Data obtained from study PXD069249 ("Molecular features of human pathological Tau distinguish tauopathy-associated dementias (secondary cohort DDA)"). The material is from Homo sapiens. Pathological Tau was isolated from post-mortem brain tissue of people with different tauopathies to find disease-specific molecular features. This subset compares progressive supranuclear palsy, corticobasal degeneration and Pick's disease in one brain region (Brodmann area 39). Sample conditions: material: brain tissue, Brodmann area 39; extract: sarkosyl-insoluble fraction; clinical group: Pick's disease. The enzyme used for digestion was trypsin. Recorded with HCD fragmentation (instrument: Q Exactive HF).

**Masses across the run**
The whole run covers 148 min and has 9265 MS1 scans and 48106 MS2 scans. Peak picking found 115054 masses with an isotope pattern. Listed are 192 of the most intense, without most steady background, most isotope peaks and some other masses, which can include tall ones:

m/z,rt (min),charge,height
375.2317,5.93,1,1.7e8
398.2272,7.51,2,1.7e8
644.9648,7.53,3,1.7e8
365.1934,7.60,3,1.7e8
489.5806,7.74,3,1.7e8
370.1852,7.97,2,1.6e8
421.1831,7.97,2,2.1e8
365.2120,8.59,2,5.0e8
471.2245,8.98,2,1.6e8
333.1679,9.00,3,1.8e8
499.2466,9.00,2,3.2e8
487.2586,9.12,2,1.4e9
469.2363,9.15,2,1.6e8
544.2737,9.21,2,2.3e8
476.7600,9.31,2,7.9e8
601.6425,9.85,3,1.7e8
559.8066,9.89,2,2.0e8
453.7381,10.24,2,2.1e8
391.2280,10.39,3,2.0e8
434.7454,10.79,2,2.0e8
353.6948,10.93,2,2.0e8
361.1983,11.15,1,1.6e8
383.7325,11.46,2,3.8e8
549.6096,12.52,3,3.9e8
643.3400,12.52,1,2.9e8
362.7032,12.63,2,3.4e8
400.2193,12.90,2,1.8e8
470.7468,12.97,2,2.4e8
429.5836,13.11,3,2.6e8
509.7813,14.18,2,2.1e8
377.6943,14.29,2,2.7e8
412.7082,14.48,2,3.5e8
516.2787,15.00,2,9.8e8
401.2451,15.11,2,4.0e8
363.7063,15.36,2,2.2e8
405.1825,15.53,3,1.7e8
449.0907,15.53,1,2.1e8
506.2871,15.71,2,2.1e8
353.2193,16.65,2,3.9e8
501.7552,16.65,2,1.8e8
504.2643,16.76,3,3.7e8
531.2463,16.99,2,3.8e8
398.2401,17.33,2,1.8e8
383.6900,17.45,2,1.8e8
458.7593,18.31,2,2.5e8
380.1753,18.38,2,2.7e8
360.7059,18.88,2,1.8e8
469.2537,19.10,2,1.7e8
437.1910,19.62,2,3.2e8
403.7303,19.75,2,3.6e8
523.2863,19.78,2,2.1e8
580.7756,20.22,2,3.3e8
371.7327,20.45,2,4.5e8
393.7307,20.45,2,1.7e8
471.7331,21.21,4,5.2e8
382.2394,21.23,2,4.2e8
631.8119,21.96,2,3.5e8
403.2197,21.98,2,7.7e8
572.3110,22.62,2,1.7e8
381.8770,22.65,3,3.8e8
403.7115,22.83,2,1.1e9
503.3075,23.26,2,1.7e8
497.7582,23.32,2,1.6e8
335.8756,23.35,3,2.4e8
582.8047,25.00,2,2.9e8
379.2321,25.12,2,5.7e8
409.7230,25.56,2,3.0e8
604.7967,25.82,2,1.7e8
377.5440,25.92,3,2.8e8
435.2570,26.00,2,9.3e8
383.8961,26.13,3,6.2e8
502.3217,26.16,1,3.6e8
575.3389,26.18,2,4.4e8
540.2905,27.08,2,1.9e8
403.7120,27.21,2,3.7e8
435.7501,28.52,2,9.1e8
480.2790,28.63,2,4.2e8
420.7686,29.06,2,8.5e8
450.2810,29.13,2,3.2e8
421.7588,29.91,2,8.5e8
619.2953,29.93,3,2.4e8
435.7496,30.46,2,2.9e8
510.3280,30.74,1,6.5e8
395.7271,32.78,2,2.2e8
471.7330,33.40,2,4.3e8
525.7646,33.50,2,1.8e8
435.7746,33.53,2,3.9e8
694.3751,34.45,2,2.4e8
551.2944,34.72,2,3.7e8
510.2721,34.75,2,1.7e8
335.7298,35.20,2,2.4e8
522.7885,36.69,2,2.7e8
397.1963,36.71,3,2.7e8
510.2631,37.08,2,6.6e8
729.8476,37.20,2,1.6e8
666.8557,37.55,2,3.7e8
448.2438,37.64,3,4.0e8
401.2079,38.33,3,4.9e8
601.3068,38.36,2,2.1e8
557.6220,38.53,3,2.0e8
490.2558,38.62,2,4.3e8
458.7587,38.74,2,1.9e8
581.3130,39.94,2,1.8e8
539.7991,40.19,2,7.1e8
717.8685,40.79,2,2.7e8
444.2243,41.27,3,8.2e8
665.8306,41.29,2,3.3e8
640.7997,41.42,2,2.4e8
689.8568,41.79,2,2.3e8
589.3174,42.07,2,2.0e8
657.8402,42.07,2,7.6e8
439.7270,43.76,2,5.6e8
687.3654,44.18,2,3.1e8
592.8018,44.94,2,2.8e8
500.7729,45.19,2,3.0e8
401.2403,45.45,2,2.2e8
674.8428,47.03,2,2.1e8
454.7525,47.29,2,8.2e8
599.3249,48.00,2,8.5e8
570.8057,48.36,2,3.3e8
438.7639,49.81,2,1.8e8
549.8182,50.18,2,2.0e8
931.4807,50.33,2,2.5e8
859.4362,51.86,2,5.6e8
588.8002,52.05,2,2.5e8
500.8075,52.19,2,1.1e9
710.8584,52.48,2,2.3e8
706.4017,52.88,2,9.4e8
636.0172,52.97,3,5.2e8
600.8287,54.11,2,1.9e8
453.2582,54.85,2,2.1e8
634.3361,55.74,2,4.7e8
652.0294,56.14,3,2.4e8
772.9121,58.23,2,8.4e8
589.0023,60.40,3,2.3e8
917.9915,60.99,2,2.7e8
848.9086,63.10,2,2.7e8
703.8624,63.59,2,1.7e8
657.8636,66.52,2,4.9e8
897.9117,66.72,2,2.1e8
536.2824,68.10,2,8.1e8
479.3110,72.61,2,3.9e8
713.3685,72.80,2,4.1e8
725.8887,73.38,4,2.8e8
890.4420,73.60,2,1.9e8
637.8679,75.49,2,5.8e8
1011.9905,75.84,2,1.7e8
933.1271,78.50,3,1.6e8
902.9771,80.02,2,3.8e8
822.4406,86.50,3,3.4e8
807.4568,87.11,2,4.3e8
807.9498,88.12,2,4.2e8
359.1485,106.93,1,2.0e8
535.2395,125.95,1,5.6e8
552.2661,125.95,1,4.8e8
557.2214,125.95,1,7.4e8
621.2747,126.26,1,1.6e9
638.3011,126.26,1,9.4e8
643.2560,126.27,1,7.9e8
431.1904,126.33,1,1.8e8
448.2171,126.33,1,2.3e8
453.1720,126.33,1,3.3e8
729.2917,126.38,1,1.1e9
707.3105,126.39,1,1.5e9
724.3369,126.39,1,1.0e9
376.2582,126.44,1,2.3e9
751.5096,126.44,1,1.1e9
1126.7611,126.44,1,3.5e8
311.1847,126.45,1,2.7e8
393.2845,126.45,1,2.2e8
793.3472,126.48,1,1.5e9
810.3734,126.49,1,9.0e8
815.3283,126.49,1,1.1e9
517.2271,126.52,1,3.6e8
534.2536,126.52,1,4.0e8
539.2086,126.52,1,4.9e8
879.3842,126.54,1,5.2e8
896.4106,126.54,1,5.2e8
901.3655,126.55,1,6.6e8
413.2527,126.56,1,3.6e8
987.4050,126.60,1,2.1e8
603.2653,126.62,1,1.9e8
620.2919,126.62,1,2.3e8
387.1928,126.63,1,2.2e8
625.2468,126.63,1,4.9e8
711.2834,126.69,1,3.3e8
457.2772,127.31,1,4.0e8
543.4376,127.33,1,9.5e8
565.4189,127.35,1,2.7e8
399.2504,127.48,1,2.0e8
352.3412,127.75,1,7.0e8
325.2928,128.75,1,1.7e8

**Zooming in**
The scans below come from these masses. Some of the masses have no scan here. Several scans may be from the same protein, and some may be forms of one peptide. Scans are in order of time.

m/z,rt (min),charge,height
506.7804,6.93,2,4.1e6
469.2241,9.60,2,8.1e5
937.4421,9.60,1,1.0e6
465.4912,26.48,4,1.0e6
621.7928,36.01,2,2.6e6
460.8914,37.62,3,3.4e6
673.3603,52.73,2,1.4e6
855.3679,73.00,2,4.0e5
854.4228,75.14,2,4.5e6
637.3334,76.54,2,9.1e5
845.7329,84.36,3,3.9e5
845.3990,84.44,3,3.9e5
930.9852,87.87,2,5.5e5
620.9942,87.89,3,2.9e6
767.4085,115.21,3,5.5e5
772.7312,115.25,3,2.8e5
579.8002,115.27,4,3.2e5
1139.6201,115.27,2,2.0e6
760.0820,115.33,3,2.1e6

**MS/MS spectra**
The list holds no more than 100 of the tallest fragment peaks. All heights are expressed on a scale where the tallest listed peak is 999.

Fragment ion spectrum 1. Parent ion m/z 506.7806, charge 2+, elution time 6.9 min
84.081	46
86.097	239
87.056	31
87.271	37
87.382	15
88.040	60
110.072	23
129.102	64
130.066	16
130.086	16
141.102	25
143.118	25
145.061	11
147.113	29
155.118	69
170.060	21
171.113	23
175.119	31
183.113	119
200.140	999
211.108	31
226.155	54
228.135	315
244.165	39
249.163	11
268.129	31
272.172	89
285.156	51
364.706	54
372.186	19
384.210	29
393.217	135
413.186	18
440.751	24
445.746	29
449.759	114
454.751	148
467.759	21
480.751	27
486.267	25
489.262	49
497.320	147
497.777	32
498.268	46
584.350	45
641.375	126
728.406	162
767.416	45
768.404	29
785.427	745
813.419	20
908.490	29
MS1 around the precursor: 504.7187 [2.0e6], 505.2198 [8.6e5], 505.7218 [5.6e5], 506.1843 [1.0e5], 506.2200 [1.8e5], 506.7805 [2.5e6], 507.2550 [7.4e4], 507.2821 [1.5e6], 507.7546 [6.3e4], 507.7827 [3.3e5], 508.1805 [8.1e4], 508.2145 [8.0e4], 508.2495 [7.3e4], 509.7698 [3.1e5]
Peak identities:
y1 +R 175.119
y7 728.406
y7^2 364.706
y8 +G 785.427
y8^2 393.217
b2 +LN 228.135
b3 +G 285.156
y8-17 768.404
y8-18^2 384.210
b2-17 211.108
b3-17 268.129
a2 200.140
precursor-18^2 497.777
precursor-17^2 498.268
int. GL-28 143.118
int. GL 171.113
imm L/I 86.097
imm N 87.056
Proposed sequence: LNGQSPGLAR
Certainty: leaning, 80%
Runners-up: LNGSQPGLAR [doubtful, 10%]
The order of two neighbouring residues is in doubt.
Protein: Palmitoyltransferase ZDHHC8 (ZDHHC8, Q9ULC8), if the peptide is right

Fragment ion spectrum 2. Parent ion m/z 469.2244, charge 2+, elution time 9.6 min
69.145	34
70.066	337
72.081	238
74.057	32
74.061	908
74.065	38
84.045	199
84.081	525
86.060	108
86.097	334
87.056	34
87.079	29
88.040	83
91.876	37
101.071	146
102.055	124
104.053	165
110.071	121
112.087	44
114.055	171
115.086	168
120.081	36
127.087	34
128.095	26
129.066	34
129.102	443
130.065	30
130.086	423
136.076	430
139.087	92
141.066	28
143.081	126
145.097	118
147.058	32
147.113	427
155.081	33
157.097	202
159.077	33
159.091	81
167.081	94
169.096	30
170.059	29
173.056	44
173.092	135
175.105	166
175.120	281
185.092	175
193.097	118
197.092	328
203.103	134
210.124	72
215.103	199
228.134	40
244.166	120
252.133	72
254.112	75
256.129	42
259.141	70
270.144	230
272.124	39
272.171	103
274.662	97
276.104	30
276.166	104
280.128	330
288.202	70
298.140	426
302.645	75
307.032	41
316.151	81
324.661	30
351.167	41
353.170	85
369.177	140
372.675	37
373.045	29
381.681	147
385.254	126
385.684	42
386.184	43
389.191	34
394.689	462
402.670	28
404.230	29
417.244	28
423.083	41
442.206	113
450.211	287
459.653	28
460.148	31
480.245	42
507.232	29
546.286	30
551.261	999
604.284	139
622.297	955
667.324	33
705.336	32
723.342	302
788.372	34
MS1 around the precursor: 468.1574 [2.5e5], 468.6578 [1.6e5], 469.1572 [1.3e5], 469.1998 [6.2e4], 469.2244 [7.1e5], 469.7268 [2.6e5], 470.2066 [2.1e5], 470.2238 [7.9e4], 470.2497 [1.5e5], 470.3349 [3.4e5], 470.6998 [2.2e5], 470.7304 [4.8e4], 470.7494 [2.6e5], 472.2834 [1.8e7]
Peak identities:
y1 +R 175.120
y2 +T 276.166
y3 +C(pam) 450.211
y4 +T 551.261
y5 +A 622.297
y6 +T 723.342
b1 +(ac)-A 114.055
b2 +T 215.103
b3 +T 316.151
y2-17 259.141
y5-18 604.284
y5-18^2 302.645
y6-18 705.336
y6-18^2 353.170
b2-18 197.092
b3-18 298.140
b4-18 369.177
a1 86.060
imm T 74.061
imm R-17 112.087
Proposed sequence: (ac)-ATTATC(pam)TR
Certainty: confident, 99%
Protein: Calcium/calmodulin-dependent protein kinase type II subunit gamma (CAMK2G, Q13555)

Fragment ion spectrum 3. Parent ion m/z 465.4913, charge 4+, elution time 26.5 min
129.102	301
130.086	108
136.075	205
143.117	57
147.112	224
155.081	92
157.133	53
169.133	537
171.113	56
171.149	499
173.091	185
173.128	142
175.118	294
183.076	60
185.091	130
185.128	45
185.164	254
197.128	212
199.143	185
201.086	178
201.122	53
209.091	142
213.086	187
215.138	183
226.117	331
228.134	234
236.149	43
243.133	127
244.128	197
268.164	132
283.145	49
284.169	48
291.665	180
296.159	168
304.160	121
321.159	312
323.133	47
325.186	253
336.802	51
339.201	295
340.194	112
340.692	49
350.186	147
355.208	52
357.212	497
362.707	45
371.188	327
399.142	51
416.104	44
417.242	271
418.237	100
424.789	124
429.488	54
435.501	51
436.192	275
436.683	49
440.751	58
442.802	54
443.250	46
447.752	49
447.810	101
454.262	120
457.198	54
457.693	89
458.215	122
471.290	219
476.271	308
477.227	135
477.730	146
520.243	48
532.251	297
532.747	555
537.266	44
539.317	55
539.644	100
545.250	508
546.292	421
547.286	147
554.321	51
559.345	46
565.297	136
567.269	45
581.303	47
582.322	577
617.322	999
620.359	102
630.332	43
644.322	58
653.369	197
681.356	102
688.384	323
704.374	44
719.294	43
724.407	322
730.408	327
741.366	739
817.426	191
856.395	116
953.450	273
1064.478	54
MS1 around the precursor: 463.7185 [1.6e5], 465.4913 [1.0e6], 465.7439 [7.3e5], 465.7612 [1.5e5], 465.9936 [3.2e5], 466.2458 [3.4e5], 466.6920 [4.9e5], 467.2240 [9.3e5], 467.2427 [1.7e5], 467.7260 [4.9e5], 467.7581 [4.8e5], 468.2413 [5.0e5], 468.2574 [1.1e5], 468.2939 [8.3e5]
Peak identities:
y1 +K 147.112
y2 +C(pam) 321.159
y3 +H 458.215
y4 +S 545.250
y5 +V 644.322
y6 +P 741.366
y6^2 371.188
y7 +D 856.395
y8 +P 953.450
y8^2 477.227
b2 +DK 244.128
b3 +L 357.212
b4 +P 454.262
b5 +Q 582.322
b5^2 291.665
b6^2 +P 340.194
y1-18 129.102
y1-17 130.086
y9-17 1064.478
y9-18^2 532.251
y9-17^2 532.747
b2-18 226.117
b3-18 339.201
b5-17 565.297
int. QPV 325.186
int. SHC(pam) 399.142
int. PVQPD 537.266
y8^2 M+1 477.730
Proposed sequence: DKLPQPVQPDPVSHC(pam)K
Certainty: confident, 99%
Protein: Integrin beta-1 (ITGB1, P05556)

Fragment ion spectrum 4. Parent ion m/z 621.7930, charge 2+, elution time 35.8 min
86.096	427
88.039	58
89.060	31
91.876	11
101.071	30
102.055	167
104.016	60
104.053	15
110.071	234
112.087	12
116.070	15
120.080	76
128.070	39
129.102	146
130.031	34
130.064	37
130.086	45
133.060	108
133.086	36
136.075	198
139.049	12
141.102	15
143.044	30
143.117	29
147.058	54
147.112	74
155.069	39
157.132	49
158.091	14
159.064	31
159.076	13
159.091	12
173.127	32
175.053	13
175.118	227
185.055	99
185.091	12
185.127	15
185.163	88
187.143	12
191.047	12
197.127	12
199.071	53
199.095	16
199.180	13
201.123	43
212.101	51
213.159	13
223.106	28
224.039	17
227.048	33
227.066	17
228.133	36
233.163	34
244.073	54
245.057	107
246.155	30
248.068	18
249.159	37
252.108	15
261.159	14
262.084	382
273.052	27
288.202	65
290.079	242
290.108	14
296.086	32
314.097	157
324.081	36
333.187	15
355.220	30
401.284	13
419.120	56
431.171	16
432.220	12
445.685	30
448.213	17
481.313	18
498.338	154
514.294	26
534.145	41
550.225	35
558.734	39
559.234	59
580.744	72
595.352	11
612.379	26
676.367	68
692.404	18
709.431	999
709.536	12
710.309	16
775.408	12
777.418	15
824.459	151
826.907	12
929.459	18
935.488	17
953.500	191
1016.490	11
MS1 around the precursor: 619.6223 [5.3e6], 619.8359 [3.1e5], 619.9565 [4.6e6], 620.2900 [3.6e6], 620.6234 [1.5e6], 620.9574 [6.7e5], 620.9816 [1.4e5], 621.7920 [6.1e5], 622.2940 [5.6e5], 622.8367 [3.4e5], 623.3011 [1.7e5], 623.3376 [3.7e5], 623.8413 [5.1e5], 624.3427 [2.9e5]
Peak identities:
y1 +R 175.118
y2 +I 288.202
y3 +L 401.284
y4 +P 498.338
y5 +N 612.379
y6 +P 709.431
y6^2 355.220
y7 +D 824.459
y8 +E 953.500
b2 +DC(pam) 290.079
b3 +E 419.120
b4 +D 534.145
y1-17 158.091
y4-17 481.313
y5-17 595.352
y6-17 692.404
y8-18 935.488
a1 88.039
a2 262.084
int. PN 212.101
imm L/I 86.096
imm E 102.055
imm R-17 112.087
Proposed sequence: DC(pam)EDPNPLIR
Certainty: confident, 99%
Protein: AP-2 complex subunit beta (AP2B1, P63010) (or a close relative)

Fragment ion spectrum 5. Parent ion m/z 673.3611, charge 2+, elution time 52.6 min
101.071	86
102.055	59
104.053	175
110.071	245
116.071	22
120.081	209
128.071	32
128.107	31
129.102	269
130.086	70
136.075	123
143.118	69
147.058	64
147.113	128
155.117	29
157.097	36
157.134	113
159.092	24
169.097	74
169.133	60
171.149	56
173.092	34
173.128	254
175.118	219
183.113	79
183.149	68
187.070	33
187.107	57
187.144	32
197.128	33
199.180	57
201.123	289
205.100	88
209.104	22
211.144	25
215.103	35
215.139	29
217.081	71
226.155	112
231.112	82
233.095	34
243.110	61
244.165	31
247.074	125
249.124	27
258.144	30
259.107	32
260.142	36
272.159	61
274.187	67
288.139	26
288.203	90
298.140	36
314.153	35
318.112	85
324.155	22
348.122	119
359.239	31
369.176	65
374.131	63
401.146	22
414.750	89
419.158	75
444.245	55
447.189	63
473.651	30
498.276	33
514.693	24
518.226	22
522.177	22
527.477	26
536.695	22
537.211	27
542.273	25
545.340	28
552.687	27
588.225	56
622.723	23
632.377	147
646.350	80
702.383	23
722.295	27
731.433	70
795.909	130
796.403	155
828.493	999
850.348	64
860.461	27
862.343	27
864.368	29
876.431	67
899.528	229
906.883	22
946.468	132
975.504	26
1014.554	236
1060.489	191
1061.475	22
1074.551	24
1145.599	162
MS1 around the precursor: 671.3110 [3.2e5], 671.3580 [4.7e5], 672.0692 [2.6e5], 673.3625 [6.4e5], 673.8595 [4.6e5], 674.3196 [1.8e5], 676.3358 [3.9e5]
Peak identities:
y1 +R 175.118
y2 +L 288.203
y3 +A 359.239
y5 +SV 545.340
y6 +S 632.377
y7 +V 731.433
y8 +P 828.493
y8^2 414.750
y9 +A 899.528
y10 +D 1014.554
y11 +M 1145.599
b2 +VT 201.123
b4 +MD 447.189
b5 +A 518.226
b2-18 183.113
b3-18 314.153
a2 173.128
int. SVA 258.144
int. MDA 318.112
int. TMD 348.122
int. TMDA 419.158
imm M 104.053
Proposed sequence: VTMDAPVSSVALR
Certainty: confident, 99%
Protein: Regucalcin (RGN, Q15493)

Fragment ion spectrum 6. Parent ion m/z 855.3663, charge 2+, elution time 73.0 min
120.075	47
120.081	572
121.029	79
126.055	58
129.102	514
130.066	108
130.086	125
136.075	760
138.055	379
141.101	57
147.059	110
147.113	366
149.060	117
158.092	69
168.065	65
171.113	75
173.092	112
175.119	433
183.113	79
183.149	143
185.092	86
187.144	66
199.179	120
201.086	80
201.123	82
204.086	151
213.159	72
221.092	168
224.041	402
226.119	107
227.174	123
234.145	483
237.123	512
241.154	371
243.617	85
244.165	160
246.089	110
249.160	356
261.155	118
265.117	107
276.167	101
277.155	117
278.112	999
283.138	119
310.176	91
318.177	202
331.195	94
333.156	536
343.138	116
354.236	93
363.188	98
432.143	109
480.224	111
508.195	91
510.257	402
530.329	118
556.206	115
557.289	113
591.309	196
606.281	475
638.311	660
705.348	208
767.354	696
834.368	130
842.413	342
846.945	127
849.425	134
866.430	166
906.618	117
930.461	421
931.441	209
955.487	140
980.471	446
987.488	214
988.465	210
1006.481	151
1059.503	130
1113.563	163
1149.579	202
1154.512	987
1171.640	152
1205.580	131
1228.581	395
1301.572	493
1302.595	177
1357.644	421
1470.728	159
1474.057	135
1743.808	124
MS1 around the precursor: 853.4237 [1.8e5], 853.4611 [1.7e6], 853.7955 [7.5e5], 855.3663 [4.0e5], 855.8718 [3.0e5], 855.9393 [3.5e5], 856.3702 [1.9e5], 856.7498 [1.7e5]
Peak identities:
y1 +K 147.113
y2 +S 234.145
y3 +E 363.188
y4 +F 510.257
y6 +GA 638.311
y7 +E 767.354
y8 +V 866.430
y9 +N 980.471
y10 +C(pam) 1154.512
y11 +F 1301.572
b2 +YG 221.092
b3 +G 278.112
y1-18 129.102
y1-17 130.086
int. GGM 246.089
imm F 120.081
imm Y 136.075
Proposed sequence: YGGMFC(pam)NVEGAFESK
Certainty: confident, 99%
Protein: Isoform LCRMP-4 of Dihydropyrimidinase-related protein 3 (DPYSL3, Q14195-2)

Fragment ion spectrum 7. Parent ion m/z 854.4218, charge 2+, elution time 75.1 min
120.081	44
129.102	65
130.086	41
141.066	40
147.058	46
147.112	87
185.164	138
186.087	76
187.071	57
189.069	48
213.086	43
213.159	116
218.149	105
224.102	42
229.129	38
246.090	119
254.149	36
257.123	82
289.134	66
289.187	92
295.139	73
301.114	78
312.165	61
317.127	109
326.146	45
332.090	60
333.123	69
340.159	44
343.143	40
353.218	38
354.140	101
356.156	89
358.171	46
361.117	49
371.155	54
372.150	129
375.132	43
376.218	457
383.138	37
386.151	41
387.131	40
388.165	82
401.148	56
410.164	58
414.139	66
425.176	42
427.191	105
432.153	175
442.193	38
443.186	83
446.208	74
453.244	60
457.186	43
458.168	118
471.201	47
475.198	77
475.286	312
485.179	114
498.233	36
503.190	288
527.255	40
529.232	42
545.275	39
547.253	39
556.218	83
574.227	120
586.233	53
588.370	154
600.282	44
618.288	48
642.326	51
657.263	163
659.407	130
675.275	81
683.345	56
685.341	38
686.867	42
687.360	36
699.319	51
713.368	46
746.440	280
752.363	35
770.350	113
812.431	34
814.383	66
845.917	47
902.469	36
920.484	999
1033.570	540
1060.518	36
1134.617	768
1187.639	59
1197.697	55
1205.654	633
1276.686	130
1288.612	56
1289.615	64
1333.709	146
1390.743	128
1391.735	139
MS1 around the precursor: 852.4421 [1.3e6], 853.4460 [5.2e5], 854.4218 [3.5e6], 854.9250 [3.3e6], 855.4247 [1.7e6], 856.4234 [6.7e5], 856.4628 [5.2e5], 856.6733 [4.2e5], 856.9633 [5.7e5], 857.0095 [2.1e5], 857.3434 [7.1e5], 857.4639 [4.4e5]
Peak identities:
y1 +K 147.112
y2 +A 218.149
y3 +A 289.187
y4 +S 376.218
y5 +V 475.286
y6 +I 588.370
y7 +A 659.407
y8 +S 746.440
y9 +C(pam) 920.484
y10 +I 1033.570
y11 +T 1134.617
y12 +A 1205.654
y13 +A 1276.686
y14 +G 1333.709
y15 +G 1390.743
b2 +AD 187.071
b4 +MG 375.132
b5 +G 432.153
b6 +A 503.190
b7 +A 574.227
b8 +T 675.275
y1-18 129.102
y1-17 130.086
y9-18 902.469
y12-18 1187.639
y15-18^2 686.867
y15-17^2 687.360
b5-18 414.139
b6-18 485.179
b7-18 556.218
b8-18 657.263
b9-18 770.350
a6 475.198
int. IV-28 185.164
int. GGA 186.087
int. MG 189.069
int. IV 213.159
int. MGG 246.090
int. GGAA 257.123
int. MGGA 317.127
int. C(pam)SA 333.123
int. DMGG 361.117
int. IC(pam)SA 446.208
y15 M+1 1391.735
Proposed sequence: ADMGGAATIC(pam)SAIVSAAK
Certainty: confident, 99%
Protein: Cytosol aminopeptidase (LAP3, P28838)

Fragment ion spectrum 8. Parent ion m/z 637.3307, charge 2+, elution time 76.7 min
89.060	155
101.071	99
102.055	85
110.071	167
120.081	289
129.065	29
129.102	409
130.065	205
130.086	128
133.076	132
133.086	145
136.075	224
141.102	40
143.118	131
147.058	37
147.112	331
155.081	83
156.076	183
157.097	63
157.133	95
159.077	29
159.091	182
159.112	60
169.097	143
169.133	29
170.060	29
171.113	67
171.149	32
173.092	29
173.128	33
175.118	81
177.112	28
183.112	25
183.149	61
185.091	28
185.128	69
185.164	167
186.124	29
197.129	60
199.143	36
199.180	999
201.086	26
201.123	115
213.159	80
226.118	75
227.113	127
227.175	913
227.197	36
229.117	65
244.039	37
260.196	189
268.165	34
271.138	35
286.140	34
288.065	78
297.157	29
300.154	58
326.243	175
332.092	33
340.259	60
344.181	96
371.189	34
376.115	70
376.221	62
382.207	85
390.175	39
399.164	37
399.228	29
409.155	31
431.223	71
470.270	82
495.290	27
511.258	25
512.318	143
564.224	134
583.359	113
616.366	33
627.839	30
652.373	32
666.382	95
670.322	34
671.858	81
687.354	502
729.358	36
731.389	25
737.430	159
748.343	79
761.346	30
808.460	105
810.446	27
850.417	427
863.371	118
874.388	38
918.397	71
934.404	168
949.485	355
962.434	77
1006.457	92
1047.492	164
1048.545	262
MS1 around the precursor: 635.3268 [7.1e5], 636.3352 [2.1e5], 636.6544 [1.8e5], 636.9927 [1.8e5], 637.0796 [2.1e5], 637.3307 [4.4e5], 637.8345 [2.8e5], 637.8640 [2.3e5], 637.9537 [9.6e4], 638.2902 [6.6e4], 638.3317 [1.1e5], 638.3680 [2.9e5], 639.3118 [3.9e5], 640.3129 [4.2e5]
Peak identities:
y1 +H 156.076
y2 +A 227.113
y3 +Y 390.175
y4 +C(pam) 564.224
y6 +AL 748.343
y7 +D 863.371
y8 +A 934.404
y9 +L 1047.492
b2 +LI 227.175
b3 +L 340.259
a2 199.180
int. LAD 300.154
int. LADA 371.189
int. C(pam)YA 409.155
imm H 110.071
imm Y 136.075
Proposed sequence: LILADALC(pam)YAH
Certainty: confident, 99%
Protein: Cytosol aminopeptidase (LAP3, P28838)

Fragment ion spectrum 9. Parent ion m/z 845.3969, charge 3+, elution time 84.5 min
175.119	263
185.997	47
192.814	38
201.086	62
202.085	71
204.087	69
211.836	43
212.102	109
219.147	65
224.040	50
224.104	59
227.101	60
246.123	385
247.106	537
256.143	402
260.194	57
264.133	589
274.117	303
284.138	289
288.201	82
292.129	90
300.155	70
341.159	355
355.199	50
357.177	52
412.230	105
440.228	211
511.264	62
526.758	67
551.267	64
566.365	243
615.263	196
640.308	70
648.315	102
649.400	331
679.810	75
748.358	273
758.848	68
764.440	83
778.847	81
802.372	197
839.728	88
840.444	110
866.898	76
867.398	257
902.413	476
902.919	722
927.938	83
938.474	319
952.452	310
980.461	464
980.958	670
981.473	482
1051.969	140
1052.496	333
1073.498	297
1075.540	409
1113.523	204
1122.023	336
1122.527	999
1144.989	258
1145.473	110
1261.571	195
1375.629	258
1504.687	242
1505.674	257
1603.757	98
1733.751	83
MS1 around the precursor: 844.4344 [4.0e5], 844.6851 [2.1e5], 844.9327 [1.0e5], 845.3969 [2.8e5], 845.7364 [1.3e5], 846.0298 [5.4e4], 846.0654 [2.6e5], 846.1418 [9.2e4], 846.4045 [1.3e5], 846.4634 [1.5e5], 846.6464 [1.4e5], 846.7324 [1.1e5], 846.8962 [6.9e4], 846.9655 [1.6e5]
Peak identities:
y1 +R 175.119
y2 +L 288.201
y5 +FTI 649.400
y6 +D 764.440
y7 +C(pam) 938.474
y8 +H 1075.540
y11 +NGE 1375.629
y12 +E 1504.687
y13 +V 1603.757
y13^2 802.372
y14^2 +E 866.898
y15^2 +A 902.413
y17^2 +GV 980.461
y18^2 +W 1073.498
y19^2 +P 1122.023
y19^3 748.358
b2 +QY 292.129
y11-17^2 679.810
y19-17^2 1113.523
b2-18 274.117
b5-17 615.263
a2 264.133
precursor-17^3 839.728
int. VAE 300.155
int. PWG 341.159
int. GVAE 357.177
int. PWGV 440.228
int. PWGVA 511.264
int. PWGVAE 640.308
y15^2 M+1 902.919
y17^2 M+1 980.958
Proposed sequence: QYPWGVAEVENGEHC(pam)DFTILR
Certainty: confident, 99%
Protein: Septin-7 (SEPTIN7, Q16181)

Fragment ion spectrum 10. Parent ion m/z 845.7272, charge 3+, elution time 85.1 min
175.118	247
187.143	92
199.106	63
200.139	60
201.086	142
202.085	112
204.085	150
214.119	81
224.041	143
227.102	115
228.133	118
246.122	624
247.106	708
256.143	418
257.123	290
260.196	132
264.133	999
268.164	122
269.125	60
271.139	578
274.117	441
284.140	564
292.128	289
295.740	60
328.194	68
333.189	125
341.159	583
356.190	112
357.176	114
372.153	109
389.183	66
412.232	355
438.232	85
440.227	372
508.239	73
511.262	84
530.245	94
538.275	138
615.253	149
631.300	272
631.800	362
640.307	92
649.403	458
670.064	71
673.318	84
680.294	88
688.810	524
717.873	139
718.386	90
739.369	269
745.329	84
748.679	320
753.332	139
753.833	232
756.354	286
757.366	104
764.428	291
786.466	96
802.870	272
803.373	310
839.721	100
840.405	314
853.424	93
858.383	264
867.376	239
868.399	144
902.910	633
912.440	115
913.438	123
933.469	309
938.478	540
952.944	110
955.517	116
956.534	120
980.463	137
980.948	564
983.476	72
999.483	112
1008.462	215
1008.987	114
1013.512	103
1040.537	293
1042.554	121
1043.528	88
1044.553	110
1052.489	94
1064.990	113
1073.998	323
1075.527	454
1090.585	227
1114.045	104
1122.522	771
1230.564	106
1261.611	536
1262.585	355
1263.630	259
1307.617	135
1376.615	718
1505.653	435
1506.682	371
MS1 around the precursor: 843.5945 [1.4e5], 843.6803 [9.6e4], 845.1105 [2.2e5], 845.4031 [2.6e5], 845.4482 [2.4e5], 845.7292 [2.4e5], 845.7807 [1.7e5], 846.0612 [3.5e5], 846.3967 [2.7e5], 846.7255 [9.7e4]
Compared with scan 9, this peptide measures about 0.99 Da heavier. Recurring here: scan 9's b2, y1, y5, y6, y7 and y8. Shifted by that mass, divided by the ion's charge: that scan's y11 to 1376.615, y12 to 1505.653, y13^2 to 802.870, y15^2 to 902.910, y17^2 to 980.948.
Peak identities:
y1 +R 175.118
y5 649.403
y6 +D 764.428
y7 +C(pam) 938.478
y8 +H 1075.527
y8^2 538.275
y10 +GE 1261.611
y10^2 631.300
y11 +N(deam) 1376.615
y11^2 688.810
y12 +E 1505.653
y12^2 753.332
y13^2 +V 802.870
y15^2 +AE 902.910
y17^2 +GV 980.948
y18^2 +W 1073.998
y19^2 +P 1122.522
y19^3 748.679
b2 +QY 292.128
b3 +P 389.183
y11-17^2 680.294
y14-18^2 858.383
y18-18^2 1064.990
b2-18 274.117
b3-17 372.153
b5-17 615.253
b8-18 913.438
a2 264.133
precursor-18^3 839.721
int. AE 201.086
int. GVA 228.133
int. PW-28 256.143
int. PW 284.140
int. PWG 341.159
int. GVAE 357.176
int. PWGV 440.227
int. PWGVA 511.262
int. PWGVAE 640.307
y10^2 M+1 631.800
y12^2 M+1 753.833
y13^2 M+1 803.373
Proposed sequence: QYPWGVAEVEN(deam)GEHC(pam)DFTILR
Certainty: confident, 98%
Protein: Septin-7 (SEPTIN7, Q16181)

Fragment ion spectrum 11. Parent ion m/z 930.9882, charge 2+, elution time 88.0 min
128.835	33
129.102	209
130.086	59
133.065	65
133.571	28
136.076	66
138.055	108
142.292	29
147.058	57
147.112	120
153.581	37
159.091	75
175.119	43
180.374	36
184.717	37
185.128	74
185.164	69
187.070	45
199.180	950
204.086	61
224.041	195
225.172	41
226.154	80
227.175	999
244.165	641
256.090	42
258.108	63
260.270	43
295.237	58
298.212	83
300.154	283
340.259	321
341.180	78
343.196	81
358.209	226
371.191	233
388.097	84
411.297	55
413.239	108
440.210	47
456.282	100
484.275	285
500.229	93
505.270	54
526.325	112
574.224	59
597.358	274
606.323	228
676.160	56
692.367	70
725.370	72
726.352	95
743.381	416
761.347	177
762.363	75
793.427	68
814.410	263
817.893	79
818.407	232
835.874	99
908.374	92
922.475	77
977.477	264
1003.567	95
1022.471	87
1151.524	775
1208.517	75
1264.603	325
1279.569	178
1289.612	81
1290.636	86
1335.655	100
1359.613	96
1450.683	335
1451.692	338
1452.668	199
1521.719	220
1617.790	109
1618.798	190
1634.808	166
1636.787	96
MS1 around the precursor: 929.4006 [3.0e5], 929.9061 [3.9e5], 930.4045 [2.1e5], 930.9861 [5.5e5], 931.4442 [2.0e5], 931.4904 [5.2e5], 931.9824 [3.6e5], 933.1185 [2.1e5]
Relative to scan 8, this peptide measures about 587.32 Da heavier. Shared peaks include that scan's b2 and b3. Shifted by that mass: scan 8's y1 to 743.381 (y6 here), y2 to 814.410 (y7 here), y3 to 977.477 (y8 here), y4 to 1151.524 (y9 here), y6 to 1335.655 (y11 here).
Peak identities:
y1 +K 147.112
y2 +P 244.165
y3 +N 358.209
y4 +F 505.270
y5 +T 606.323
y6 +H 743.381
y7 +A 814.410
y8 +Y 977.477
y9 +C(pam) 1151.524
y10 +L 1264.603
y11 +A 1335.655
y12 +D 1450.683
y13 +A 1521.719
y13^2 761.347
y14 +L 1634.808
y14^2 817.893
b2 +LI 227.175
b3 +L 340.259
b4 +A 411.297
b5 +D 526.325
b6 +A 597.358
b14 1617.790
y1-18 129.102
y1-17 130.086
y2-18 226.154
y3-17 341.180
y6-18 725.370
y6-17 726.352
a2 199.180
precursor-17^2 922.475
int. LA 185.128
int. AD 187.070
int. ADA 258.108
int. ILA 298.212
int. LAD 300.154
int. LADA 371.191
int. ILAD 413.239
imm Y 136.076
y12 M+1 1451.692
b14 M+1 1618.798
Proposed sequence: LILADALC(pam)YAHTFNPK
Certainty: confident, 99%
Protein: Cytosol aminopeptidase (LAP3, P28838)

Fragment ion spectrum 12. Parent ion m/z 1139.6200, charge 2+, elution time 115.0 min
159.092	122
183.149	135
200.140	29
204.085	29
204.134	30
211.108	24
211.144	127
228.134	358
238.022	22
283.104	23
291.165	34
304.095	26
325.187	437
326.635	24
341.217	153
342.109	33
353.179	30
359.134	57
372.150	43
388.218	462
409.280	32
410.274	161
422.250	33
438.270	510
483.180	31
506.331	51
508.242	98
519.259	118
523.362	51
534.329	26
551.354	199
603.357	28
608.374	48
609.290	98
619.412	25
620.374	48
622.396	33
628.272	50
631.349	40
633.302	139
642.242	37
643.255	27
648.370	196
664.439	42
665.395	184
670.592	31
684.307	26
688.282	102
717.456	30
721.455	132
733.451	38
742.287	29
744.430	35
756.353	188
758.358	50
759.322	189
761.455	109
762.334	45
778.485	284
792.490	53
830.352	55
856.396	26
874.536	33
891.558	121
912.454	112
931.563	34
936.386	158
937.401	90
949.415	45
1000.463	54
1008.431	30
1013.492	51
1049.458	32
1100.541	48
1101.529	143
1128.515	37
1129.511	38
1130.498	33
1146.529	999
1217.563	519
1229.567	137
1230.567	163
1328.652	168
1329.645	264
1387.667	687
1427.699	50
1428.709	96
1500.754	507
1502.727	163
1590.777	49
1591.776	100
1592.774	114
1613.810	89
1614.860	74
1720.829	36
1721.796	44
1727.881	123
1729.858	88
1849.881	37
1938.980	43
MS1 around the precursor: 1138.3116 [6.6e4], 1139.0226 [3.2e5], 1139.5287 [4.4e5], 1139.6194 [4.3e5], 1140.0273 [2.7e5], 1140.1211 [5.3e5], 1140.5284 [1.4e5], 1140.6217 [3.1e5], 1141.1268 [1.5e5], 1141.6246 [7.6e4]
Peak identities:
y2 +GK 204.134
y3 +S 291.165
y4 +P 388.218
y5 +M 519.259
y6 +N 633.302
y7 +E 762.334
y8 +C(pam) 936.386
y10 +PL 1146.529
y11 +A 1217.563
y11^2 609.290
y13 +GL 1387.667
y14 +I 1500.754
y16 +NI 1727.881
b2 +LN 228.134
b3 +L 341.217
b4 +P 438.270
b5 +I 551.354
b6 +N 665.395
b7 +I 778.485
b8 +I 891.558
y10-18 1128.515
y10-17 1129.511
b2-17 211.108
b5-17 534.329
b6-17 648.370
b7-17 761.455
b8-17 874.536
b9-17 931.563
a2 200.140
a4 410.274
a5 523.362
int. LP-28 183.149
int. LP 211.144
int. C(pam)E 304.095
int. NLP 325.187
int. PINIIG 608.374
int. PLC(pam)EN 628.272
Proposed sequence: LNLPINIIGLAPLC(pam)ENMPSGK
Certainty: confident, 99%
Protein: Cytosol aminopeptidase (LAP3, P28838)

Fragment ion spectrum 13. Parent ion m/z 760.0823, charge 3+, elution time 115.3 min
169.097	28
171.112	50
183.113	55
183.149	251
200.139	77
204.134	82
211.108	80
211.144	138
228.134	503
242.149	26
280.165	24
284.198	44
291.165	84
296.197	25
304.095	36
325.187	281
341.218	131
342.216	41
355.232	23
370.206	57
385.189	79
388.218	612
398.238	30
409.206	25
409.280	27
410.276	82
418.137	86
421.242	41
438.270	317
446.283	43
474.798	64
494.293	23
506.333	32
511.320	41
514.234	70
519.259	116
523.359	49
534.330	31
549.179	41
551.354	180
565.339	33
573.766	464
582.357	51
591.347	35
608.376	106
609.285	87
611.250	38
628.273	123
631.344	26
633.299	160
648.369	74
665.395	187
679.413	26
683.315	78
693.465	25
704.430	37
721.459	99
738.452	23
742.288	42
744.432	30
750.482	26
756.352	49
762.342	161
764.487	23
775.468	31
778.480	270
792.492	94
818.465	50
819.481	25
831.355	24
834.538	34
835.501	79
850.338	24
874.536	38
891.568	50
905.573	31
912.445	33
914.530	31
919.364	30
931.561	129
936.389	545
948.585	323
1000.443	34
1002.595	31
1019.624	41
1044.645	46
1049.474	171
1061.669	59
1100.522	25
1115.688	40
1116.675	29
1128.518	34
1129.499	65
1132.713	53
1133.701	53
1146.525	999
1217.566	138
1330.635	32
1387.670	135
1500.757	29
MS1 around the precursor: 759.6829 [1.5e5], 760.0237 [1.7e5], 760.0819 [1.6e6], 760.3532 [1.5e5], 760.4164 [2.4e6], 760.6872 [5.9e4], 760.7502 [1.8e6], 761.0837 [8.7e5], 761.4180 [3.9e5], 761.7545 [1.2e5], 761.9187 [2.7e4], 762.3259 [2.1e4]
The same neutral mass as scan 12, at another charge and at about the same time. The peaks in common include that scan's y6, y7, y8, y10, y11, y11^2, y13 and y14.
Peak identities:
y2 +GK 204.134
y3 +S 291.165
y4 +P 388.218
y5 +M 519.259
y6 +N 633.299
y7 +E 762.342
y8 +C(pam) 936.389
y9 +L 1049.474
y10 +P 1146.525
y10^2 573.766
y11 +A 1217.566
y11^2 609.285
y12 +L 1330.635
y13 +G 1387.670
y14 +I 1500.757
b2 +LN 228.134
b3 +L 341.218
b4 +P 438.270
b5 +I 551.354
b6 +N 665.395
b7 +I 778.480
b8 +I 891.568
b9 +G 948.585
b10 +L 1061.669
b11 +A 1132.713
y4-18 370.206
y8-17 919.364
y10-18 1128.518
y10-17 1129.499
b2-17 211.108
b4-17 421.242
b5-17 534.330
b6-17 648.369
b8-17 874.536
b9-17 931.561
b10-17 1044.645
b11-17 1115.688
a2 200.139
a4 410.276
a5 523.359
a7 750.482
int. AP 169.097
int. IG 171.112
int. LP-28 183.149
int. LP 211.144
int. GLA 242.149
int. IIG 284.198
int. C(pam)E 304.095
int. NLP 325.187
int. IGLA 355.232
int. PLC(pam) 385.189
int. NIIG 398.238
int. C(pam)EN 418.137
int. PLC(pam)E 514.234
int. C(pam)ENM 549.179
int. PINIIG 608.376
int. PLC(pam)EN 628.273
Proposed sequence: LNLPINIIGLAPLC(pam)ENMPSGK
Certainty: confident, 99%
Protein: Cytosol aminopeptidase (LAP3, P28838)

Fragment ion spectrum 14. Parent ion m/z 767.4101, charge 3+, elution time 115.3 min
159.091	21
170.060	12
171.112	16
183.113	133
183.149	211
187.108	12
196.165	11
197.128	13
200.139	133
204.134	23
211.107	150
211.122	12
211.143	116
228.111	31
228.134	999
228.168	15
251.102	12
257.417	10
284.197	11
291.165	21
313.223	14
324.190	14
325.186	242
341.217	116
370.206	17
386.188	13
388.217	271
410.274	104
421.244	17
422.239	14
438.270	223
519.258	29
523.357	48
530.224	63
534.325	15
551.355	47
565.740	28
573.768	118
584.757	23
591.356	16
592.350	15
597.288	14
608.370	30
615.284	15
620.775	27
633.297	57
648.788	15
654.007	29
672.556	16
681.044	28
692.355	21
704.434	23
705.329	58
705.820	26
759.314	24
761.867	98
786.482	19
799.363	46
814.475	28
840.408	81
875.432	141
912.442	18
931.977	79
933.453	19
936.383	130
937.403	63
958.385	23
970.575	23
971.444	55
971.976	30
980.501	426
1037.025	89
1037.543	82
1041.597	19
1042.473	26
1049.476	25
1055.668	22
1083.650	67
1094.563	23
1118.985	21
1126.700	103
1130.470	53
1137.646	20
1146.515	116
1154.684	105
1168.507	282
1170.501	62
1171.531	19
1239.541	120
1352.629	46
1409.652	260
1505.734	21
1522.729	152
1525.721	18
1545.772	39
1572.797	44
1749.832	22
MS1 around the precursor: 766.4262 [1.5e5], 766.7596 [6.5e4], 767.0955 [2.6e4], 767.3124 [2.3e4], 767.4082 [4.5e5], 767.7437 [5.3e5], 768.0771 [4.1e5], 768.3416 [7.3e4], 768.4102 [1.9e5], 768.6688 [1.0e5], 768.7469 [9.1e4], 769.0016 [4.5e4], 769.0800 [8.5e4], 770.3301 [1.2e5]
Peak identities: -
Proposed sequence: no confident match

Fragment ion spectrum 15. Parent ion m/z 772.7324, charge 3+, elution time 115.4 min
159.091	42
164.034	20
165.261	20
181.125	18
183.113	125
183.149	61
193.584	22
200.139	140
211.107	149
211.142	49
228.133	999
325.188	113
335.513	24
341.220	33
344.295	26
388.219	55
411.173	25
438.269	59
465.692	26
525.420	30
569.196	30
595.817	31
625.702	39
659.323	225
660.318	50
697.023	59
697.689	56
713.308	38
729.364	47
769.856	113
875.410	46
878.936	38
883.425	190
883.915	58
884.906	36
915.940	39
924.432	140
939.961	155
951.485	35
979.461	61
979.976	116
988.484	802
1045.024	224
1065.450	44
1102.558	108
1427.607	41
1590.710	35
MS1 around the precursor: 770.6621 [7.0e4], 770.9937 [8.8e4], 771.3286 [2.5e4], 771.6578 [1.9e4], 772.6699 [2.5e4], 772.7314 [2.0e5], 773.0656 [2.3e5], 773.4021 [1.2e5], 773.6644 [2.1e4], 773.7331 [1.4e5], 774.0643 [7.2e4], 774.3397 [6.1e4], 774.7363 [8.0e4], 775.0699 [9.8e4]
Peak identities:
y4 388.219
y13^2 713.308
y14^2 +I 769.856
y16^2 +NI 883.425
y17^2 +I 939.961
y18^2 +P 988.484
y18^3 659.323
y19^2 +L 1045.024
y19^3 697.023
b2 +LN 228.133
b3 +L 341.220
b4 +P 438.269
y18-17^2 979.976
b2-17 211.107
a2 200.139
int. LP-28 183.149
int. LP 211.142
int. NLP 325.188
Proposed sequence: LNLPINIIGLAPLC(pam)ENMPSGK and a potassium ion in place of a proton (+37.956 Da), position not fixed by the fragments
Certainty: tentative, 40%
Protein: Cytosol aminopeptidase (LAP3, P28838), if the peptide is right

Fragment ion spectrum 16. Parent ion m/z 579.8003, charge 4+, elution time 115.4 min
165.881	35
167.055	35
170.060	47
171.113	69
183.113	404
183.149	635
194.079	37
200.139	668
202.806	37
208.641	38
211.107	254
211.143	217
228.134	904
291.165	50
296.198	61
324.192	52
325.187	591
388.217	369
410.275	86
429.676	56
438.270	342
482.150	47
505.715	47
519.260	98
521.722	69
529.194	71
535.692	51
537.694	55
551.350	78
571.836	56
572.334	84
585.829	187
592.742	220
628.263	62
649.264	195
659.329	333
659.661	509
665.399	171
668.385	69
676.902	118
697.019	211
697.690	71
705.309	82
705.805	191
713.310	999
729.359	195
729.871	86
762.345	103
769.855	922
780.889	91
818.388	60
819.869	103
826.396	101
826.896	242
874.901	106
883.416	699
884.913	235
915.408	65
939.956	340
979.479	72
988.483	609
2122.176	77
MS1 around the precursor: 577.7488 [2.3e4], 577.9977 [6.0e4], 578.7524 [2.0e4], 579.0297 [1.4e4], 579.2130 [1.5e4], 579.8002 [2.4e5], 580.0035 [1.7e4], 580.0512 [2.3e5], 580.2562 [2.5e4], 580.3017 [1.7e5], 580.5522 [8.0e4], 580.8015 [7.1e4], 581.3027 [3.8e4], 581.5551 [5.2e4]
Against scan 12, this peptide measures about 37.95 Da heavier. Shared peaks include scan 12's b2, b4, b5, b6, y3, y4 and y5. Moved by the same mass, divided by the ion's charge: scan 12's y11^2 to 628.263.
Peak identities:
y3 +SGK 291.165
y4 +P 388.217
y5 +M 519.260
y10^2 592.742
y11^2 +A 628.263
y13^2 +GL 713.310
y14^2 +I 769.855
y15^2 +I 826.396
y16^2 +N 883.416
y17^2 +I 939.956
y18^2 +P 988.483
b2 +LN 228.134
b4 +LP 438.270
b5 +I 551.350
b6 +N 665.399
y16-17^2 874.901
y18-18^2 979.479
b2-17 211.107
b3-17 324.192
a2 200.139
a4 410.275
int. IG 171.113
int. LP-28 183.149
int. LP 211.143
int. NLP 325.187
Proposed sequence: LNLPINIIGLAPLC(pam)ENMPSGK + a calcium ion in place of two protons (+37.947 Da) (site open)
Certainty: fairly confident, 90%
Protein: Cytosol aminopeptidase (LAP3, P28838)

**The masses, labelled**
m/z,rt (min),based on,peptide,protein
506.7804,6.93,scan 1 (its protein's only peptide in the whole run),LNGQSPGLAR (uncertain),"ZDHHC8, if the peptide is right (rests on one peptide)"
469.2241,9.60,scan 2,(ac)-ATTATC(pam)TR,CAMK2G
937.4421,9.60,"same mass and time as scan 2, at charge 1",(ac)-ATTATC(pam)TR,CAMK2G
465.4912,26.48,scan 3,DKLPQPVQPDPVSHC(pam)K,ITGB1
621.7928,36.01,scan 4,DC(pam)EDPNPLIR,AP2B1 (or a close relative)
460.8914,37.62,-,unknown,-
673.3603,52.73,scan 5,VTMDAPVSSVALR,RGN
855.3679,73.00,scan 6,YGGMFC(pam)NVEGAFESK,DPYSL3
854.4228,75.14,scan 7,ADMGGAATIC(pam)SAIVSAAK,LAP3
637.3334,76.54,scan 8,LILADALC(pam)YAH,LAP3
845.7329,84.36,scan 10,QYPWGVAEVEN(deam)GEHC(pam)DFTILR,SEPTIN7
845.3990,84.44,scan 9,QYPWGVAEVENGEHC(pam)DFTILR,SEPTIN7
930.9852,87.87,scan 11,LILADALC(pam)YAHTFNPK,LAP3
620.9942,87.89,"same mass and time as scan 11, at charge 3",LILADALC(pam)YAHTFNPK,LAP3
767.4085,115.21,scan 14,unknown,-
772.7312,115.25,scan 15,"LNLPINIIGLAPLC(pam)ENMPSGK and a potassium ion in place of a proton (+37.956 Da), position not fixed by the fragments (only a guess)","LAP3, if the peptide is right"
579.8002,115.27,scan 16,"LNLPINIIGLAPLC(pam)ENMPSGK, carrying a calcium ion in place of two protons (+37.947 Da) at an undetermined site",LAP3
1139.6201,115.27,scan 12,LNLPINIIGLAPLC(pam)ENMPSGK,LAP3
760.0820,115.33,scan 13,LNLPINIIGLAPLC(pam)ENMPSGK,LAP3

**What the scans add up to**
- Scans 7, 8, 11, 12, 13 and 16: 4 peptides of Cytosol aminopeptidase (LAP3, P28838). These scans cover residues 304-342 and 369-384 of its 519 residues. Scan 15 may belong here too.